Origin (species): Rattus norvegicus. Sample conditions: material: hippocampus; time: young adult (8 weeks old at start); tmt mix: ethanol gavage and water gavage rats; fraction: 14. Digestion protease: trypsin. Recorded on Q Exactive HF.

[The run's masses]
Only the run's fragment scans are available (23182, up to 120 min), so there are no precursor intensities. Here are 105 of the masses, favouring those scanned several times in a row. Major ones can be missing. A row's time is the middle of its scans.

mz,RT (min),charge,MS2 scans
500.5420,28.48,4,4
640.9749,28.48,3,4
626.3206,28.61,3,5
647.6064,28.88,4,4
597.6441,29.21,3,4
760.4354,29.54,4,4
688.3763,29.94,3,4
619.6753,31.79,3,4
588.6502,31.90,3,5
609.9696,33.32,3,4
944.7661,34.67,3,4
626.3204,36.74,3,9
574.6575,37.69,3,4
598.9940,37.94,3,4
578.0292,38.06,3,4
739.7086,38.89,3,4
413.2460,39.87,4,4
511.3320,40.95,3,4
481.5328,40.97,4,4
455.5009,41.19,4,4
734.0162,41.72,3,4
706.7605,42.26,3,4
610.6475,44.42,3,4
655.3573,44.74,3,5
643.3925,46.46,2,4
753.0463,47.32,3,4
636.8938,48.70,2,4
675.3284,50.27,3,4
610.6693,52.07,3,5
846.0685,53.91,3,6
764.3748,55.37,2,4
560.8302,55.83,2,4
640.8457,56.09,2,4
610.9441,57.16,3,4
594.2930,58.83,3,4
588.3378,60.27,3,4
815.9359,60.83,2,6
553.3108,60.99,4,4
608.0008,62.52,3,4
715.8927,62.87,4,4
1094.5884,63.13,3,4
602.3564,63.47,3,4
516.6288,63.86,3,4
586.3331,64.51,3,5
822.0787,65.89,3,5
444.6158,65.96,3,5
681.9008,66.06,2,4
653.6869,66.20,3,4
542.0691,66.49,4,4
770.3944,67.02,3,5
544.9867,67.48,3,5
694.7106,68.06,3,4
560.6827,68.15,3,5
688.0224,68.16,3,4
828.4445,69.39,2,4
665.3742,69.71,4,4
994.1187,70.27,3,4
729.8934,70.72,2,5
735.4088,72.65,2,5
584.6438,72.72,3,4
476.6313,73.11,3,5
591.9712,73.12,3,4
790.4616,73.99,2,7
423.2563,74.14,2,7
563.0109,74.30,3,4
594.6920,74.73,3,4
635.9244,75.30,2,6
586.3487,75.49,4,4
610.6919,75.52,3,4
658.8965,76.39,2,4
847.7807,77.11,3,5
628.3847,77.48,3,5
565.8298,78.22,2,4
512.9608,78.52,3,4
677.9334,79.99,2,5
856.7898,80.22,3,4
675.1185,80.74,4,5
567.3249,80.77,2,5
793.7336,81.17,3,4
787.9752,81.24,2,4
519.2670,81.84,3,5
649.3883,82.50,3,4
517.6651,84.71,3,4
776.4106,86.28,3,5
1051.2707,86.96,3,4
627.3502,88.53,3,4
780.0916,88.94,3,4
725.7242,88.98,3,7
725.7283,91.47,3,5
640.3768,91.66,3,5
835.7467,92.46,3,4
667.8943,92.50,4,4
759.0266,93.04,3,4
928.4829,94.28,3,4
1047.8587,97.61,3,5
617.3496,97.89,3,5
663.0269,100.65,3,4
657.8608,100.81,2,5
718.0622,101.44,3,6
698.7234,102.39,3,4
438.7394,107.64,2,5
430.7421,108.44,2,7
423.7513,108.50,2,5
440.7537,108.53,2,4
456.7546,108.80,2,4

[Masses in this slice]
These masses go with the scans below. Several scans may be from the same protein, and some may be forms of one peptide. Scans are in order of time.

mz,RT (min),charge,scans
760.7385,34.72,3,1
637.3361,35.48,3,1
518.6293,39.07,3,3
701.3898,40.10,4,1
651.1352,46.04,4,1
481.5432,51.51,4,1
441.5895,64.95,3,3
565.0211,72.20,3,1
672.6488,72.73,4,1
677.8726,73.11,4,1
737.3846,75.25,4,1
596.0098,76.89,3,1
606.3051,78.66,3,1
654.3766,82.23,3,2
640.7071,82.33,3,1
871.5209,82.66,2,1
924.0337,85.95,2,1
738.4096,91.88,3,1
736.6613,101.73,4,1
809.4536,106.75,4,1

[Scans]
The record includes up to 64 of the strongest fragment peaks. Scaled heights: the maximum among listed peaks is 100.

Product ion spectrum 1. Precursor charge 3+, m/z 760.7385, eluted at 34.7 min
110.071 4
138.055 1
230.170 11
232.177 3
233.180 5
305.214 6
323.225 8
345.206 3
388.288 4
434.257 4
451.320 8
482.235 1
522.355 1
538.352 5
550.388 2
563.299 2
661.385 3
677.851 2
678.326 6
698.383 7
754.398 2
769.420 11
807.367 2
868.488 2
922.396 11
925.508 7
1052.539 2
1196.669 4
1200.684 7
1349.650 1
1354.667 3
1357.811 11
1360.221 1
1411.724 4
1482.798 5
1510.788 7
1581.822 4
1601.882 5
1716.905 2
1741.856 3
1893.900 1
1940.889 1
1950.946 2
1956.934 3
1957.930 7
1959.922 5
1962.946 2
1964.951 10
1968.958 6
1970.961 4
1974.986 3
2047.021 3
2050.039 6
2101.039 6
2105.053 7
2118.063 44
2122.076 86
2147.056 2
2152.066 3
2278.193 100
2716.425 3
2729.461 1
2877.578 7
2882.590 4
Suggested sequence: (tmtpro)-EEDEDK(tmtpro)GVAC(cam)SK(tmtpro) at M+1, secure
Labelled peaks:
* 451.32 = y1
* 538.35 = y2
* 698.38 = y3
* 769.42 = y4
* 868.49 = y5
* 925.51 = y6
* 1357.81 = y7
* 1601.88 = y9
* 1716.91 = y10
* 434.26 = b1
* 563.30 = b2
* 678.33 = b3
* 807.37 = b4
* 922.40 = b5
* 677.85 = b6 2+
* 1411.72 = b7
* 1510.79 = b8
* 1581.82 = b9
* 1741.86 = b10
* 1482.80 = a8
* 754.40 = prec-H2O 3+
* 305.21 = tag ion

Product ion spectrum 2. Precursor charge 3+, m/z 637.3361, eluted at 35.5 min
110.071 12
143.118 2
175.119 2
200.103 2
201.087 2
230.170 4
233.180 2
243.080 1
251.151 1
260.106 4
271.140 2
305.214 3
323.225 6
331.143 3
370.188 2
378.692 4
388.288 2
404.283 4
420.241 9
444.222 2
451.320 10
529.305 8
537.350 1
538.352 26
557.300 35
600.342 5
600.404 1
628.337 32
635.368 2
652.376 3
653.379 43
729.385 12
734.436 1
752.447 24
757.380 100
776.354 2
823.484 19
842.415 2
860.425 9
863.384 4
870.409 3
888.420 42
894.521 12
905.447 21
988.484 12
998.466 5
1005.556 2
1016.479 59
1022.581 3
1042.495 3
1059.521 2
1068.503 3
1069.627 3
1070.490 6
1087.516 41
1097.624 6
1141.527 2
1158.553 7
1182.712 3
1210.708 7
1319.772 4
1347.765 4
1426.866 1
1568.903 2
Suggested sequence: (tmtpro)-DHAEMQAAVDSK(tmtpro), secure
Labelled peaks:
* 451.32 = y1
* 538.35 = y2
* 653.38 = y3
* 752.45 = y4
* 823.48 = y5
* 894.52 = y6
* 1022.58 = y7
* 420.24 = b1
* 557.30 = b2
* 628.34 = b3
* 757.38 = b4
* 888.42 = b5
* 1016.48 = b6
* 1087.52 = b7
* 1158.55 = b8
* 635.37 = y3-H2O
* 734.44 = y4-H2O
* 1005.56 = y7-NH3
* 370.19 = b4-H2O 2+
* 870.41 = b5-H2O
* 998.47 = b6-H2O
* 1070.49 = b7-NH3
* 1141.53 = b8-NH3
* 529.31 = a2
* 600.34 = a3
* 729.39 = a4
* 860.43 = a5
* 988.48 = a6
* 1059.52 = a7
* 200.10 = internal QA
* 201.09 = internal AE
* 260.11 = internal MQ
* 271.14 = internal QAA
* 331.14 = internal MQA
* 110.07 = imm H
* 305.21 = tag ion

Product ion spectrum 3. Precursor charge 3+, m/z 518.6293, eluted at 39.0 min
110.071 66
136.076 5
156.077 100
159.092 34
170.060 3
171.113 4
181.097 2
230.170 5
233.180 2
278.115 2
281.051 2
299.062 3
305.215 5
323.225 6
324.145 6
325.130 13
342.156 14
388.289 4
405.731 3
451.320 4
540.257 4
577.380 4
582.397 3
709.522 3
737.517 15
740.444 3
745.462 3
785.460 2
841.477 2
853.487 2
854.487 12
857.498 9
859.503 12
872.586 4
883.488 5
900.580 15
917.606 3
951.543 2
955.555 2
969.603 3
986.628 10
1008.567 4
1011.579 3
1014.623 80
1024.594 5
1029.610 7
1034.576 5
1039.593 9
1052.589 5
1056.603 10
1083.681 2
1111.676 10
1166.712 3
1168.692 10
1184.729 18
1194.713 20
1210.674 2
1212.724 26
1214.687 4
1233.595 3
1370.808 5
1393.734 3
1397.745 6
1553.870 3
Suggested sequence: (tmtpro)-K(tmtpro)YNPTWH, secure
Labelled peaks:
* 156.08 = y1
* 342.16 = y2
* 540.26 = y4
* 737.52 = b1
* 900.58 = b2
* 1014.62 = b3
* 1111.68 = b4
* 1212.72 = b5
* 324.15 = y2-H2O
* 1194.71 = b5-H2O
* 709.52 = a1
* 872.59 = a2
* 986.63 = a3
* 1083.68 = a4
* 1184.73 = a5
* 1553.87 = prec
* 278.12 = internal YN
* 110.07 = imm H
* 136.08 = imm Y
* 159.09 = imm W
* 305.22 = tag ion

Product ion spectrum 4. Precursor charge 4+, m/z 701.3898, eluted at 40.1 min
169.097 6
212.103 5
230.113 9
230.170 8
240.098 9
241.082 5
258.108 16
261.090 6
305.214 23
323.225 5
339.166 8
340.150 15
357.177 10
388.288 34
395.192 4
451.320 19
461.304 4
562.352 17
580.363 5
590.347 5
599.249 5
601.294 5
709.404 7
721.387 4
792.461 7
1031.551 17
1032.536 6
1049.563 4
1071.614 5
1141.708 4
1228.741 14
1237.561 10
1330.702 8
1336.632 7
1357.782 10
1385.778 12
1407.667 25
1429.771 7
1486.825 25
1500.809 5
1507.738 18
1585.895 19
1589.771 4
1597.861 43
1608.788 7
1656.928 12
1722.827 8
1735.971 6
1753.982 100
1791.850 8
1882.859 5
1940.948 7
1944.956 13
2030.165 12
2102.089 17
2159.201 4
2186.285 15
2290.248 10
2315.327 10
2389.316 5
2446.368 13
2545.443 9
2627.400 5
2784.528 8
Suggested sequence: QEVMEK(tmtpro)PAVEESK(tmtpro)EEK(tmtpro), secure
Labelled peaks:
* 451.32 = y1
* 580.36 = y2
* 709.40 = y3
* 1141.71 = y4
* 1228.74 = y5
* 1357.78 = y6
* 1486.83 = y7
* 1585.90 = y8
* 1656.93 = y9
* 1753.98 = y10
* 2186.29 = y11
* 2315.33 = y12
* 2446.37 = y13
* 2545.44 = y14
* 258.11 = b2
* 357.18 = b3
* 1049.56 = b6
* 562.35 = y2-H2O
* 1735.97 = y10-H2O
* 240.10 = b2-H2O
* 241.08 = b2-NH3
* 339.17 = b3-H2O
* 340.15 = b3-NH3
* 599.25 = b5-H2O
* 1031.55 = b6-H2O
* 1032.54 = b6-NH3
* 230.11 = a2
* 169.10 = internal PA
* 261.09 = internal ME
* 792.46 = internal VMEK(tmtpro)
* 305.21 = tag ion

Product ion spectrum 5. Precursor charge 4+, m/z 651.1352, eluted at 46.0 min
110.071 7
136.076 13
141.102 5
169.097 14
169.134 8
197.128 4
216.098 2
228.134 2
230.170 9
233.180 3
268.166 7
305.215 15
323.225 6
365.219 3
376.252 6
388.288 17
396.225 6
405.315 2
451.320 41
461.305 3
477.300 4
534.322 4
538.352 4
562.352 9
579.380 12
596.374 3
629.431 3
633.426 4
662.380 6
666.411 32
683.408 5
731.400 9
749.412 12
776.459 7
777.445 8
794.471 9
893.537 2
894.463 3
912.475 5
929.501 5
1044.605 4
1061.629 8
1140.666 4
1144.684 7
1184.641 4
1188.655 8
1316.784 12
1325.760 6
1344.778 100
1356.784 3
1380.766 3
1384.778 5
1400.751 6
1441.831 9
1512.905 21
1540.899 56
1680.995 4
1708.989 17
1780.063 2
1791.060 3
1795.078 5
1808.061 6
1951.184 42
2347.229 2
Suggested sequence: (tmtpro)-ATGQSYK(tmtpro)PVPAVQSQK(tmtpro), secure
Labelled peaks:
* 451.32 = y1
* 579.38 = y2
* 666.41 = y3
* 794.47 = y4
* 893.54 = y5
* 1061.63 = y7
* 376.25 = b1
* 477.30 = b2
* 534.32 = b3
* 662.38 = b4
* 749.41 = b5
* 912.48 = b6
* 1344.78 = b7
* 1441.83 = b8
* 1540.90 = b9
* 1708.99 = b11
* 1808.06 = b12
* 562.35 = y2-NH3
* 776.46 = y4-H2O
* 777.45 = y4-NH3
* 1044.61 = y7-NH3
* 731.40 = b5-H2O
* 894.46 = b6-H2O
* 1316.78 = a7
* 1512.91 = a9
* 1681.00 = a11
* 1780.06 = a12
* 141.10 = internal PA-CO
* 169.10 = internal PA
* 169.13 = internal PV-CO
* 197.13 = internal PV
* 216.10 = internal QS
* 228.13 = internal VQ
* 268.17 = internal VPA
* 365.22 = internal PVPA
* 396.23 = internal PAVQ
* 596.37 = internal YK(tmtpro)
* 629.43 = internal K(tmtpro)PV
* 683.41 = internal SYK(tmtpro)
* 136.08 = imm Y
* 305.22 = tag ion

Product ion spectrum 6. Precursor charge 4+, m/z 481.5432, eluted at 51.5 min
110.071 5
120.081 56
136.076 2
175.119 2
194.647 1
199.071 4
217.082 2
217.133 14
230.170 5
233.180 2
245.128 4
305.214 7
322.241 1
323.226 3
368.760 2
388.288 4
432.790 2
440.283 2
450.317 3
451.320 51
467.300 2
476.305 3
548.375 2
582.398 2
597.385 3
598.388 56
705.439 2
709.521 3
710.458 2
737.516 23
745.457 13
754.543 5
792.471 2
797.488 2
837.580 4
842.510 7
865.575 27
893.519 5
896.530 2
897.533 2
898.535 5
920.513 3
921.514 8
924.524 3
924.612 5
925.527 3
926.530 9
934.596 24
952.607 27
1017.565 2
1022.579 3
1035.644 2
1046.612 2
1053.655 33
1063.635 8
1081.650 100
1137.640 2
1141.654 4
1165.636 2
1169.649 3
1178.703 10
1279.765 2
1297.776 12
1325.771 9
Suggested sequence: (tmtpro)-K(tmtpro)QSEPFFK(tmtpro), secure
Labelled peaks:
* 451.32 = y1
* 598.39 = y2
* 745.46 = y3
* 842.51 = y4
* 737.52 = b1
* 865.58 = b2
* 952.61 = b3
* 1081.65 = b4
* 1178.70 = b5
* 1325.77 = b6
* 934.60 = b3-H2O
* 1063.64 = b4-H2O
* 709.52 = a1
* 837.58 = a2
* 924.61 = a3
* 1053.66 = a4
* 1297.78 = a6
* 199.07 = internal SE-H2O
* 217.08 = internal SE
* 217.13 = internal PF-CO
* 245.13 = internal PF
* 120.08 = imm F
* 305.21 = tag ion

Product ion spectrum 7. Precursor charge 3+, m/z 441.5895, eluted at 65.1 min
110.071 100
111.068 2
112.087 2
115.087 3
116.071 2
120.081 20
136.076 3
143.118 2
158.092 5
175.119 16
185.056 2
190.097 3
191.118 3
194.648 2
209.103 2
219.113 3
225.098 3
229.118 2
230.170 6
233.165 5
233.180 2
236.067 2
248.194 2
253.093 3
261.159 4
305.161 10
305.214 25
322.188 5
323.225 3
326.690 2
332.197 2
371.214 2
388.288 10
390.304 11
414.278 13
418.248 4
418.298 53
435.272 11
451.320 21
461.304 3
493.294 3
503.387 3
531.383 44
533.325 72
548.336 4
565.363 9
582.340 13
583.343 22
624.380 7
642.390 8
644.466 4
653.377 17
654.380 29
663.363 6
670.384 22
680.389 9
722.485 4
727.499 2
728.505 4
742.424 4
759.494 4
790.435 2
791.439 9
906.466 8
Suggested sequence: (tmtpro)-LDHAFLFR, secure
Labelled peaks:
* 175.12 = y1
* 322.19 = y2
* 435.27 = y3
* 582.34 = y4
* 653.38 = y5
* 790.44 = y6
* 418.30 = b1
* 533.33 = b2
* 670.38 = b3
* 371.21 = b4 2+
* 158.09 = y1-NH3
* 305.16 = y2-NH3
* 418.25 = y3-NH3
* 326.69 = b3-H2O 2+
* 390.30 = a1
* 642.39 = a3
* 191.12 = internal AF-CO
* 209.10 = internal HA
* 219.11 = internal AF
* 225.10 = internal DH-CO
* 233.17 = internal FL-CO
* 253.09 = internal DH
* 261.16 = internal FL
* 332.20 = internal AFL
* 110.07 = imm H
* 112.09 = imm R-NH3
* 120.08 = imm F
* 305.21 = tag ion

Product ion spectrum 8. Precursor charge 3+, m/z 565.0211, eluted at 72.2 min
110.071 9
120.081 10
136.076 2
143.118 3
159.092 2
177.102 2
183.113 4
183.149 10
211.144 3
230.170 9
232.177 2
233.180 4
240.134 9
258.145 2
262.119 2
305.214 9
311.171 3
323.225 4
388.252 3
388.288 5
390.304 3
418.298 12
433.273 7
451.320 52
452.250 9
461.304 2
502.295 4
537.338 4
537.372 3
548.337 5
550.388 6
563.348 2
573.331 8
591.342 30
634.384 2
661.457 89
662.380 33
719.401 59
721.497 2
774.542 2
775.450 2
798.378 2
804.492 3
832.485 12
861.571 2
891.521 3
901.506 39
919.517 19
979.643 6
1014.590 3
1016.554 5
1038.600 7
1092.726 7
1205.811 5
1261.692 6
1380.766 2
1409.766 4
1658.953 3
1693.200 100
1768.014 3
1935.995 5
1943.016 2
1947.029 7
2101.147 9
Suggested sequence: (tmtpro)-QSAAGLSLPLK(tmtpro), secure
Labelled peaks:
* 451.32 = y1
* 661.46 = y3
* 774.54 = y4
* 861.57 = y5
* 433.27 = b1
* 591.34 = b3
* 662.38 = b4
* 719.40 = b5
* 832.49 = b6
* 919.52 = b7
* 502.30 = b2-H2O
* 573.33 = b3-H2O
* 901.51 = b7-H2O
* 1014.59 = b8-H2O
* 563.35 = a3
* 634.38 = a4
* 804.49 = a6
* 891.52 = a7
* 183.15 = internal LP-CO
* 211.14 = internal LP
* 240.13 = internal GLS-H2O
* 258.15 = internal GLS
* 305.21 = tag ion

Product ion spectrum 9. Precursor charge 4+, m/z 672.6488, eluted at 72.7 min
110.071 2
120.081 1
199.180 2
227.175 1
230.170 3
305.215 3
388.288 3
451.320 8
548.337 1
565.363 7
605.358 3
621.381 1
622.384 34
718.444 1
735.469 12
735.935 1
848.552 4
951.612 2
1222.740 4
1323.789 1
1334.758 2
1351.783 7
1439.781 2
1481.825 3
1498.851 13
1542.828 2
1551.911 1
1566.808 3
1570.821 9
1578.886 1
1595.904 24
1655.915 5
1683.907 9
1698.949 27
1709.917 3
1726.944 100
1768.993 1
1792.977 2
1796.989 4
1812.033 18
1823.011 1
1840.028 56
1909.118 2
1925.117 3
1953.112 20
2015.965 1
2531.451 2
Suggested sequence: (tmtpro)-VK(tmtpro)DRDEFPMILIGNK(tmtpro), secure
Labelled peaks:
* 451.32 = y1
* 565.36 = y2
* 622.38 = y3
* 735.47 = y4
* 848.55 = y5
* 951.61 = b3
* 1222.74 = b5
* 1351.78 = b6
* 1498.85 = b7
* 1595.90 = b8
* 1726.94 = b9
* 1840.03 = b10
* 1953.11 = b11
* 548.34 = y2-NH3
* 605.36 = y3-NH3
* 718.44 = y4-NH3
* 1334.76 = b6-NH3
* 1481.83 = b7-NH3
* 1578.89 = b8-NH3
* 1709.92 = b9-NH3
* 1823.01 = b10-NH3
* 1323.79 = a6
* 1698.95 = a9
* 1812.03 = a10
* 1925.12 = a11
* 199.18 = internal IL-CO
* 227.18 = internal IL
* 120.08 = imm F
* 305.22 = tag ion

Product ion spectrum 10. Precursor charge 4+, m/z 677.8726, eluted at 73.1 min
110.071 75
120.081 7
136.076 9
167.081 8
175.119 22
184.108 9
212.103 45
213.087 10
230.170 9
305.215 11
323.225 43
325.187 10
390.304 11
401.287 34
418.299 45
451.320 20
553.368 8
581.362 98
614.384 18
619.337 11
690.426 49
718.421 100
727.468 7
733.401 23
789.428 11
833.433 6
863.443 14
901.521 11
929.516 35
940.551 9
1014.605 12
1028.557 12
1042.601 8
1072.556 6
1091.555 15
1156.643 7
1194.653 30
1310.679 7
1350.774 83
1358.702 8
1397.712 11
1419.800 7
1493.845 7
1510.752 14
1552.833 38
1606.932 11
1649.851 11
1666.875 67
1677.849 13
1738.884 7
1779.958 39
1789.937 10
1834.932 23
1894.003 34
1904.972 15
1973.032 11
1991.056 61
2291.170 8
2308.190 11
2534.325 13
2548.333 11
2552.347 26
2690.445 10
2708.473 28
Suggested sequence: no confident match

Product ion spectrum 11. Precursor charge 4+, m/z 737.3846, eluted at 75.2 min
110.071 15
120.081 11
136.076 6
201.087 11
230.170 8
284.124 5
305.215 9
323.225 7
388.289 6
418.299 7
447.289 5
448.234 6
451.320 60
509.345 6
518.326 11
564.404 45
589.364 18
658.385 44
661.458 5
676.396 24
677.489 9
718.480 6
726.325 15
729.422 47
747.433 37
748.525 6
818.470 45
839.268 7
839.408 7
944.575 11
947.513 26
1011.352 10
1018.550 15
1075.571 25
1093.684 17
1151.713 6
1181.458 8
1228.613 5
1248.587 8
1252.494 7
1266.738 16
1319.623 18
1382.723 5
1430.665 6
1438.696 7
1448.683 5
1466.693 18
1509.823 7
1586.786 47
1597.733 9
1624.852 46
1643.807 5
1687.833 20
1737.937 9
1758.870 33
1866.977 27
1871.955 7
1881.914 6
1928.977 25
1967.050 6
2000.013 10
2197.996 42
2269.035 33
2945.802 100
Suggested sequence: (tmtpro)-AAAASAAEAGIATPGTEDSDDALLK(tmtpro) and a sodium ion in place of a proton (+21.982 Da), position not fixed by the fragments, probable
Labelled peaks:
* 451.32 = y1
* 564.40 = y2
* 677.49 = y3
* 748.53 = y4
* 1586.79 = y12
* 1687.83 = y13
* 1758.87 = y14
* 1871.96 = y15
* 1928.98 = y16
* 2000.01 = y17
* 447.29 = b2
* 518.33 = b3
* 589.36 = b4
* 676.40 = b5
* 747.43 = b6
* 818.47 = b7
* 947.51 = b8
* 1018.55 = b9
* 1075.57 = b10
* 1881.91 = b18
* 658.39 = b5-H2O
* 729.42 = b6-H2O
* 201.09 = internal AE
* 305.22 = tag ion

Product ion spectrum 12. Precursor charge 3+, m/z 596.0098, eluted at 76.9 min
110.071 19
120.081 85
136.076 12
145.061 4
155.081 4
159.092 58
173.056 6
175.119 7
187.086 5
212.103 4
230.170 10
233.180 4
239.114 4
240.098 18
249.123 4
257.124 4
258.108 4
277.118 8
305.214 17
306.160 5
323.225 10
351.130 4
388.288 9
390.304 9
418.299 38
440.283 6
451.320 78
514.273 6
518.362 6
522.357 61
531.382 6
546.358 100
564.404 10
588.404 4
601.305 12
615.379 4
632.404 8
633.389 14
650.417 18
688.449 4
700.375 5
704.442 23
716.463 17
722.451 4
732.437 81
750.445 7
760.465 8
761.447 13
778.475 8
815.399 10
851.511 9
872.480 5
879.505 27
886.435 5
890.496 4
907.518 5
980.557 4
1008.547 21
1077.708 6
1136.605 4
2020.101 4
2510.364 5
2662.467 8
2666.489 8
Suggested sequence: (tmtpro)-LQWFEQQAK(tmtpro), secure
Labelled peaks:
* 451.32 = y1
* 522.36 = y2
* 650.42 = y3
* 778.48 = y4
* 907.52 = y5
* 418.30 = b1
* 546.36 = b2
* 732.44 = b3
* 879.51 = b4
* 1008.55 = b5
* 1136.61 = b6
* 632.40 = y3-H2O
* 633.39 = y3-NH3
* 760.47 = y4-H2O
* 761.45 = y4-NH3
* 890.50 = y5-NH3
* 390.30 = a1
* 518.36 = a2
* 704.44 = a3
* 851.51 = a4
* 980.56 = a5
* 240.10 = internal EQ-H2O
* 249.12 = internal FE-CO
* 257.12 = internal QQ
* 258.11 = internal EQ
* 277.12 = internal FE
* 120.08 = imm F
* 159.09 = imm W
* 305.21 = tag ion

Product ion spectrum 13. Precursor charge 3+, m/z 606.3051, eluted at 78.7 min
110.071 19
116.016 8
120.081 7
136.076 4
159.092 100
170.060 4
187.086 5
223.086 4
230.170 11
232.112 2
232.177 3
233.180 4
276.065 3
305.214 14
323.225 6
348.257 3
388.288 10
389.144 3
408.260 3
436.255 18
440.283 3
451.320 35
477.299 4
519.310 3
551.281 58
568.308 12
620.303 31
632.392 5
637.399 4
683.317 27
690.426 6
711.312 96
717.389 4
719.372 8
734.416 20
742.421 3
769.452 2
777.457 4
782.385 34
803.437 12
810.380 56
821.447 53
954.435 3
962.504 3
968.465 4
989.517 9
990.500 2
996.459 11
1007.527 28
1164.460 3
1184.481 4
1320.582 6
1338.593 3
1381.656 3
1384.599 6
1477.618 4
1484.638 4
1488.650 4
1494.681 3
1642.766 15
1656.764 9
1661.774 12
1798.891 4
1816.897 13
Suggested sequence: (tmtpro)-MDC(cam)VWSN(-nh3)WK(tmtpro), favoured
Labelled peaks:
* 451.32 = y1
* 637.40 = y2
* 734.42 = y3
* 821.45 = y4
* 1007.53 = y5
* 1381.66 = y8
* 436.26 = b1
* 551.28 = b2
* 711.31 = b3
* 810.38 = b4
* 996.46 = b5
* 717.39 = y3-NH3
* 803.44 = y4-H2O
* 989.52 = y5-H2O
* 990.50 = y5-NH3
* 408.26 = a1
* 683.32 = a3
* 782.39 = a4
* 968.47 = a5
* 1816.90 = prec
* 276.07 = internal DC(cam)
* 159.09 = imm W
* 305.21 = tag ion

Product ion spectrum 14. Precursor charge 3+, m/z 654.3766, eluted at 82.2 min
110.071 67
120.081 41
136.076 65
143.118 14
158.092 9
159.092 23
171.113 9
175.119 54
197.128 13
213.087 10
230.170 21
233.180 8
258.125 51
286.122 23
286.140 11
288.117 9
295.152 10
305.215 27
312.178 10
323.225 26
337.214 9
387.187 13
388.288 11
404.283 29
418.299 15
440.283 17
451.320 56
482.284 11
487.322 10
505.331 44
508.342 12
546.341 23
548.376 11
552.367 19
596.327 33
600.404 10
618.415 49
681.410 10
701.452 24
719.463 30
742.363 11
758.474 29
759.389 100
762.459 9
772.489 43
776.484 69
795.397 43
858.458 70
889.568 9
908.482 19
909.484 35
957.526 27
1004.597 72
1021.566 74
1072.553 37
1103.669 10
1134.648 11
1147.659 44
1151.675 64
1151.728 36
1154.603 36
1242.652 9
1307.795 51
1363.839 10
Suggested sequence: (tmtpro)-VTLTGLDVVYNAVHR, secure
Labelled peaks:
* 175.12 = y1
* 312.18 = y2
* 482.28 = y4
* 596.33 = y5
* 759.39 = y6
* 858.46 = y7
* 957.53 = y8
* 1072.55 = y9
* 1242.65 = y11
* 404.28 = b1
* 505.33 = b2
* 618.42 = b3
* 719.46 = b4
* 776.48 = b5
* 889.57 = b6
* 1004.60 = b7
* 1103.67 = b8
* 158.09 = y1-NH3
* 295.15 = y2-NH3
* 742.36 = y6-NH3
* 487.32 = b2-H2O
* 600.40 = b3-H2O
* 701.45 = b4-H2O
* 758.47 = b5-H2O
* 143.12 = internal GL-CO
* 171.11 = internal GL
* 286.14 = internal GLD
* 387.19 = internal TGLD
* 110.07 = imm H
* 136.08 = imm Y
* 305.22 = tag ion

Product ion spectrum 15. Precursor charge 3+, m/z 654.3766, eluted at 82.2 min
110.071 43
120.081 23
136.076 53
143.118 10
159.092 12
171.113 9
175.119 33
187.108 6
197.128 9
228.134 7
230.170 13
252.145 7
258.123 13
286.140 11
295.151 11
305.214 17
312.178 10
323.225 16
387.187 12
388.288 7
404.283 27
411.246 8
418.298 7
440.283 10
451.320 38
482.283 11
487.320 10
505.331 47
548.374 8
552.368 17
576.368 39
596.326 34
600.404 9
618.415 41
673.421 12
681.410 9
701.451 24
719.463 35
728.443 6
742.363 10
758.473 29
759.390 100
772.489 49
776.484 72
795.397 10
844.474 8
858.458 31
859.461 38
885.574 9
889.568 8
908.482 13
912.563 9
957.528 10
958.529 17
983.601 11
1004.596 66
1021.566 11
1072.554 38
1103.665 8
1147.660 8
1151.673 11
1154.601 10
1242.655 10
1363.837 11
Same precursor as scan 14 and at about the same time. Shared peaks include scan 14's y2, y4, y5, y6, y7, y8, y9 and y11.
Suggested sequence: (tmtpro)-VTLTGLDVVYNAVHR, secure
Labelled peaks:
* 175.12 = y1
* 312.18 = y2
* 411.25 = y3
* 482.28 = y4
* 596.33 = y5
* 759.39 = y6
* 858.46 = y7
* 957.53 = y8
* 1072.55 = y9
* 1242.66 = y11
* 404.28 = b1
* 505.33 = b2
* 618.42 = b3
* 719.46 = b4
* 776.48 = b5
* 889.57 = b6
* 1004.60 = b7
* 1103.67 = b8
* 295.15 = y2-NH3
* 742.36 = y6-NH3
* 487.32 = b2-H2O
* 600.40 = b3-H2O
* 701.45 = b4-H2O
* 758.47 = b5-H2O
* 143.12 = internal GL-CO
* 171.11 = internal GL
* 286.14 = internal GLD
* 387.19 = internal TGLD
* 110.07 = imm H
* 136.08 = imm Y
* 305.21 = tag ion

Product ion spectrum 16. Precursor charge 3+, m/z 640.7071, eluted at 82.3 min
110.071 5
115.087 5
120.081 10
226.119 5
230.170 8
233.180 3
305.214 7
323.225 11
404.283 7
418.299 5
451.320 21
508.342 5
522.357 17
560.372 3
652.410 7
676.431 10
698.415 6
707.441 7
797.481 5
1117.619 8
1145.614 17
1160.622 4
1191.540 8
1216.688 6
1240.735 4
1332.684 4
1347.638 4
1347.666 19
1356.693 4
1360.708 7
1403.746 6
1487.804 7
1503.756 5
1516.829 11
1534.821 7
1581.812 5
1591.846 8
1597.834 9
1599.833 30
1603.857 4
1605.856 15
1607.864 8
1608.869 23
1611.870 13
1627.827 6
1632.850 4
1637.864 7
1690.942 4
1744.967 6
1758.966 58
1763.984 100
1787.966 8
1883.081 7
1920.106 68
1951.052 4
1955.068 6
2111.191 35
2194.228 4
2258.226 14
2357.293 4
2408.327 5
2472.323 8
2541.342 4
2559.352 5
Suggested sequence: (tmtpro)-VLSGVSFEVPAGK(tmtpro) + a sodium ion in place of a proton (+21.982 Da) (site open), uncertain
Labelled peaks:
* 451.32 = y1
* 508.34 = y2
* 676.43 = y4
* 1160.62 = y8
* 1403.75 = y11
* 1516.83 = y12
* 404.28 = b1
* 1145.61 = b8
* 1117.62 = a8
* 1920.11 = prec
* 120.08 = imm F
* 305.21 = tag ion

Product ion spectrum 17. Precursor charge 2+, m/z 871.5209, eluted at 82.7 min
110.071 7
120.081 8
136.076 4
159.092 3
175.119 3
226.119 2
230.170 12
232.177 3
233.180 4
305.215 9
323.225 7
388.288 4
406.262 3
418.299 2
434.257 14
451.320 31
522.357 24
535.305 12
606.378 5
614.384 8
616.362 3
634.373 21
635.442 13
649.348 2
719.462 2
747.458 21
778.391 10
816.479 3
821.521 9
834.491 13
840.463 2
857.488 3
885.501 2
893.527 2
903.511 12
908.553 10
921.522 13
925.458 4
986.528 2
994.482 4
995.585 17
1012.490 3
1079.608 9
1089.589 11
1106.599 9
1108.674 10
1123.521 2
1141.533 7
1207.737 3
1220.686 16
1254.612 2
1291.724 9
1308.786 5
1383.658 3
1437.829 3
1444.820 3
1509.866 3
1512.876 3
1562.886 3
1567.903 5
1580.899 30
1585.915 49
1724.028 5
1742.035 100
Suggested sequence: (tmtpro)-ETVLSSWIAK(tmtpro), secure
Labelled peaks:
* 451.32 = y1
* 522.36 = y2
* 635.44 = y3
* 821.52 = y4
* 908.55 = y5
* 995.59 = y6
* 1108.67 = y7
* 1207.74 = y8
* 1308.79 = y9
* 434.26 = b1
* 535.31 = b2
* 634.37 = b3
* 747.46 = b4
* 834.49 = b5
* 921.52 = b6
* 1220.69 = b8
* 1291.72 = b9
* 616.36 = b3-H2O
* 816.48 = b5-H2O
* 903.51 = b6-H2O
* 1089.59 = b7-H2O
* 406.26 = a1
* 606.38 = a3
* 719.46 = a4
* 893.53 = a6
* 1742.04 = prec
* 159.09 = imm W
* 305.22 = tag ion

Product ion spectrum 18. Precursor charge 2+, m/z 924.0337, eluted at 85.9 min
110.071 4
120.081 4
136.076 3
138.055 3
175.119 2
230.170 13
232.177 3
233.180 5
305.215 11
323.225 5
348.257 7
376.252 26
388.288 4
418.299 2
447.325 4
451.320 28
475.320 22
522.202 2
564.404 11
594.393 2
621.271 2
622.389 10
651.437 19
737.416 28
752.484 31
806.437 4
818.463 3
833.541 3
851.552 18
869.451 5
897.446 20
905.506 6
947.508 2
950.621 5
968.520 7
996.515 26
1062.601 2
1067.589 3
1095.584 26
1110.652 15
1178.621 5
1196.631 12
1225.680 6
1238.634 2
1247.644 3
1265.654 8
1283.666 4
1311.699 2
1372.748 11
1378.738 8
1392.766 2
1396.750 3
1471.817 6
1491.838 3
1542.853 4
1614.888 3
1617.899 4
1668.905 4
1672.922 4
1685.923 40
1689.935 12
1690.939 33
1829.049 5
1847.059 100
Suggested sequence: (tmtpro)-AVFDC(cam)VVTSLK(tmtpro), secure
Labelled peaks:
* 451.32 = y1
* 564.40 = y2
* 651.44 = y3
* 752.48 = y4
* 851.55 = y5
* 950.62 = y6
* 1110.65 = y7
* 1225.68 = y8
* 1372.75 = y9
* 1471.82 = y10
* 376.25 = b1
* 475.32 = b2
* 622.39 = b3
* 737.42 = b4
* 897.45 = b5
* 996.52 = b6
* 1095.58 = b7
* 1196.63 = b8
* 1283.67 = b9
* 1396.75 = b10
* 833.54 = y5-H2O
* 1178.62 = b8-H2O
* 1265.65 = b9-H2O
* 1378.74 = b10-H2O
* 348.26 = a1
* 447.33 = a2
* 594.39 = a3
* 869.45 = a5
* 968.52 = a6
* 1067.59 = a7
* 1847.06 = prec
* 522.20 = internal VFDC(cam)
* 120.08 = imm F
* 305.22 = tag ion

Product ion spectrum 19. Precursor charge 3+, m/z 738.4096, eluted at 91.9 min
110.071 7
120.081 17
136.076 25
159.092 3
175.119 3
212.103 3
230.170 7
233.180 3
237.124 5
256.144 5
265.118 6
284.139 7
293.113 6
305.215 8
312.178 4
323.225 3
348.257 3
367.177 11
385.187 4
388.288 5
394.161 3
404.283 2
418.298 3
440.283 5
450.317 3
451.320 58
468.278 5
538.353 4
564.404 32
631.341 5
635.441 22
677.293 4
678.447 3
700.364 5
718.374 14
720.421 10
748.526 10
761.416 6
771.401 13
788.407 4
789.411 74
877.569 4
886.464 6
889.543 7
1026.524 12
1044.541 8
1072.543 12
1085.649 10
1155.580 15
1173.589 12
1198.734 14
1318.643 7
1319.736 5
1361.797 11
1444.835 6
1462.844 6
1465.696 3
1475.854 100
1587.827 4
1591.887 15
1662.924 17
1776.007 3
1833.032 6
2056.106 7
Suggested sequence: (tmtpro)-YYSAPWTYELALK(tmtpro), secure
Labelled peaks:
* 451.32 = y1
* 564.40 = y2
* 635.44 = y3
* 748.53 = y4
* 877.57 = y5
* 468.28 = b1
* 631.34 = b2
* 718.37 = b3
* 789.41 = b4
* 886.46 = b5
* 1072.54 = b6
* 1173.59 = b7
* 1465.70 = b9
* 700.36 = b3-H2O
* 771.40 = b4-H2O
* 1155.58 = b7-H2O
* 1318.64 = b8-H2O
* 440.28 = a1
* 761.42 = a4
* 1044.54 = a6
* 237.12 = internal TY-CO
* 256.14 = internal PW-CO
* 265.12 = internal TY
* 284.14 = internal PW
* 293.11 = internal YE
* 367.18 = internal PWT-H2O
* 385.19 = internal PWT
* 394.16 = internal TYE
* 677.29 = internal PWTYE
* 136.08 = imm Y
* 159.09 = imm W
* 305.22 = tag ion

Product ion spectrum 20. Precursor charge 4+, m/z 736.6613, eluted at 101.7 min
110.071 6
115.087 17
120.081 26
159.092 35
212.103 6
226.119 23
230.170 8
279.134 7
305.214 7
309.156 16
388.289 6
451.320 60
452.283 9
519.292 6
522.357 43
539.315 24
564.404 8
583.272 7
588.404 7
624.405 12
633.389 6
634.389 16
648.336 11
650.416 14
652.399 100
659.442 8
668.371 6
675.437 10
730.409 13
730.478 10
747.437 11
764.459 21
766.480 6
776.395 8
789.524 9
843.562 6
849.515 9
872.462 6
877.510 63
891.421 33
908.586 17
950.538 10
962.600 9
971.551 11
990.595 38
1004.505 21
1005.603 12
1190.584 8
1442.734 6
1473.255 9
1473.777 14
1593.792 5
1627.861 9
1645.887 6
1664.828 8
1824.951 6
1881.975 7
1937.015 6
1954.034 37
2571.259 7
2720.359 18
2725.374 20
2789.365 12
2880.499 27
Suggested sequence: (tmtpro)-FSLPQLPPNPLEQDLWNQAK(tmtpro), secure
Labelled peaks:
* 451.32 = y1
* 522.36 = y2
* 650.42 = y3
* 764.46 = y4
* 950.54 = y5
* 1645.89 = y11
* 1954.03 = y14
* 452.28 = b1
* 539.32 = b2
* 652.40 = b3
* 877.51 = b5
* 990.60 = b6
* 633.39 = y3-NH3
* 747.44 = y4-NH3
* 1937.02 = y14-NH3
* 634.39 = b3-H2O
* 624.41 = a3
* 849.52 = a5
* 962.60 = a6
* 212.10 = internal PN
* 226.12 = internal PQ
* 309.16 = internal PPN
* 519.29 = internal PPNPL
* 583.27 = internal PLEQD
* 648.34 = internal PPNPLE
* 120.08 = imm F
* 159.09 = imm W
* 305.21 = tag ion

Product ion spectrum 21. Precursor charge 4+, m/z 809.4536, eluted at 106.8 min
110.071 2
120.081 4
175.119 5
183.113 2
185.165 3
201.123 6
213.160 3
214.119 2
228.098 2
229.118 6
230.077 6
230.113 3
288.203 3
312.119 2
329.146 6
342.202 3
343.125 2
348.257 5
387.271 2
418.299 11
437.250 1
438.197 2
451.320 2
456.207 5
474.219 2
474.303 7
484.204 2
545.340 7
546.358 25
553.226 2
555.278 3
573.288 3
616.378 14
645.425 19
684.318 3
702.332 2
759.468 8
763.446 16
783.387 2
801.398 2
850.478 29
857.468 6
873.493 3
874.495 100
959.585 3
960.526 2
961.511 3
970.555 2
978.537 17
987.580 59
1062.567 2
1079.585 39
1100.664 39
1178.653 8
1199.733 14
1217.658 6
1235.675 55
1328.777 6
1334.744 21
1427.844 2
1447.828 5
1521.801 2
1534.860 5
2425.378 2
Suggested sequence: (tmtpro)-IQVNDLLVEVDGTSLVGVTQSFAASVLR, secure
Labelled peaks:
* 175.12 = y1
* 288.20 = y2
* 387.27 = y3
* 474.30 = y4
* 545.34 = y5
* 616.38 = y6
* 763.45 = y7
* 850.48 = y8
* 978.54 = y9
* 1079.59 = y10
* 1178.65 = y11
* 1235.68 = y12
* 1334.74 = y13
* 1447.83 = y14
* 1534.86 = y15
* 418.30 = b1
* 546.36 = b2
* 645.43 = b3
* 759.47 = b4
* 874.50 = b5
* 987.58 = b6
* 1100.66 = b7
* 1199.73 = b8
* 1328.78 = b9
* 1427.84 = b10
* 960.53 = y9-H2O
* 961.51 = y9-NH3
* 1062.57 = y10-NH3
* 1217.66 = y12-H2O
* 857.47 = b5-NH3
* 970.56 = b6-NH3
* 959.59 = a6
* 183.11 = internal SL-H2O
* 185.17 = internal LV-CO
* 201.12 = internal SL
* 213.16 = internal LV
* 214.12 = internal VN
* 229.12 = internal DL
* 230.08 = internal ND
* 230.11 = internal TQ
* 329.15 = internal VND
* 342.20 = internal DLL
* 120.08 = imm F

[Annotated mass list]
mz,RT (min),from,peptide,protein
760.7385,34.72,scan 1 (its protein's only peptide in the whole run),(tmtpro)-EEDEDK(tmtpro)GVAC(cam)SK(tmtpro) at M+1,Arid1b (rests on one peptide)
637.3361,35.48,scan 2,(tmtpro)-DHAEMQAAVDSK(tmtpro),Dab2ip
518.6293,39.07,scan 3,(tmtpro)-K(tmtpro)YNPTWH,Dynll1 (or a close relative)
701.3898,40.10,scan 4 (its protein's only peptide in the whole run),QEVMEK(tmtpro)PAVEESK(tmtpro)EEK(tmtpro),Cacna1c (rests on one peptide)
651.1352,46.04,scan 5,(tmtpro)-ATGQSYK(tmtpro)PVPAVQSQK(tmtpro),Cadps2
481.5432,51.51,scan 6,(tmtpro)-K(tmtpro)QSEPFFK(tmtpro),G6pdx
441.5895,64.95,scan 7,(tmtpro)-LDHAFLFR,Cadps2
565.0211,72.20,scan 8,(tmtpro)-QSAAGLSLPLK(tmtpro),Zfp622l1
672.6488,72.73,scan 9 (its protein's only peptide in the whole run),(tmtpro)-VK(tmtpro)DRDEFPMILIGNK(tmtpro),Rras2 (rests on one peptide)
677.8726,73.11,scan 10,unknown,-
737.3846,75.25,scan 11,"(tmtpro)-AAAASAAEAGIATPGTEDSDDALLK(tmtpro) plus a sodium ion in place of a proton (+21.982 Da), site not determined",a variant or close relative of Psmd4
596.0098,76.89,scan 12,(tmtpro)-LQWFEQQAK(tmtpro),Zfp622l1
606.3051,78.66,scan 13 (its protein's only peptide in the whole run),(tmtpro)-MDC(cam)VWSN(-nh3)WK(tmtpro) (uncertain),"Rtn1, if the peptide is right (rests on one peptide)"
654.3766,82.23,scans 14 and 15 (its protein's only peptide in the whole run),(tmtpro)-VTLTGLDVVYNAVHR,Trappc11 (rests on one peptide)
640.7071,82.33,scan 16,"(tmtpro)-VLSGVSFEVPAGK(tmtpro) and a sodium ion in place of a proton (+21.982 Da), position not fixed by the fragments (only a guess)","Abcb7, if the peptide is right"
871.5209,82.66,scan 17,(tmtpro)-ETVLSSWIAK(tmtpro),Cadps2
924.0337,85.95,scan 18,(tmtpro)-AVFDC(cam)VVTSLK(tmtpro),Cacna1e
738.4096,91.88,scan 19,(tmtpro)-YYSAPWTYELALK(tmtpro),Cacna1e
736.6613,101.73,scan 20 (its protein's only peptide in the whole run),(tmtpro)-FSLPQLPPNPLEQDLWNQAK(tmtpro),Bbs1 (rests on one peptide)
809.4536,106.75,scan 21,(tmtpro)-IQVNDLLVEVDGTSLVGVTQSFAASVLR,Ppp1r9b

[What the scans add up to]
- Scans 5, 7 and 17: 3 peptides of Calcium dependent secretion activator 2 (Cadps2, A0A8I6GDI0). These scans cover residues 200-209, 592-607 and 645-652 of its 1307 residues.
- Scans 8 and 12: 2 peptides of Zinc finger protein 622 like 1 (Zfp622l1, A0ABK0LLS1). These scans cover residues 186-196 and 542-550 of its 786 residues.
- Scans 18 and 19: 2 peptides of Voltage-dependent R-type calcium channel subunit alpha-1E (Cacna1e, Q07652). These scans cover residues 1229-1239 and 1451-1463 of its 2222 residues.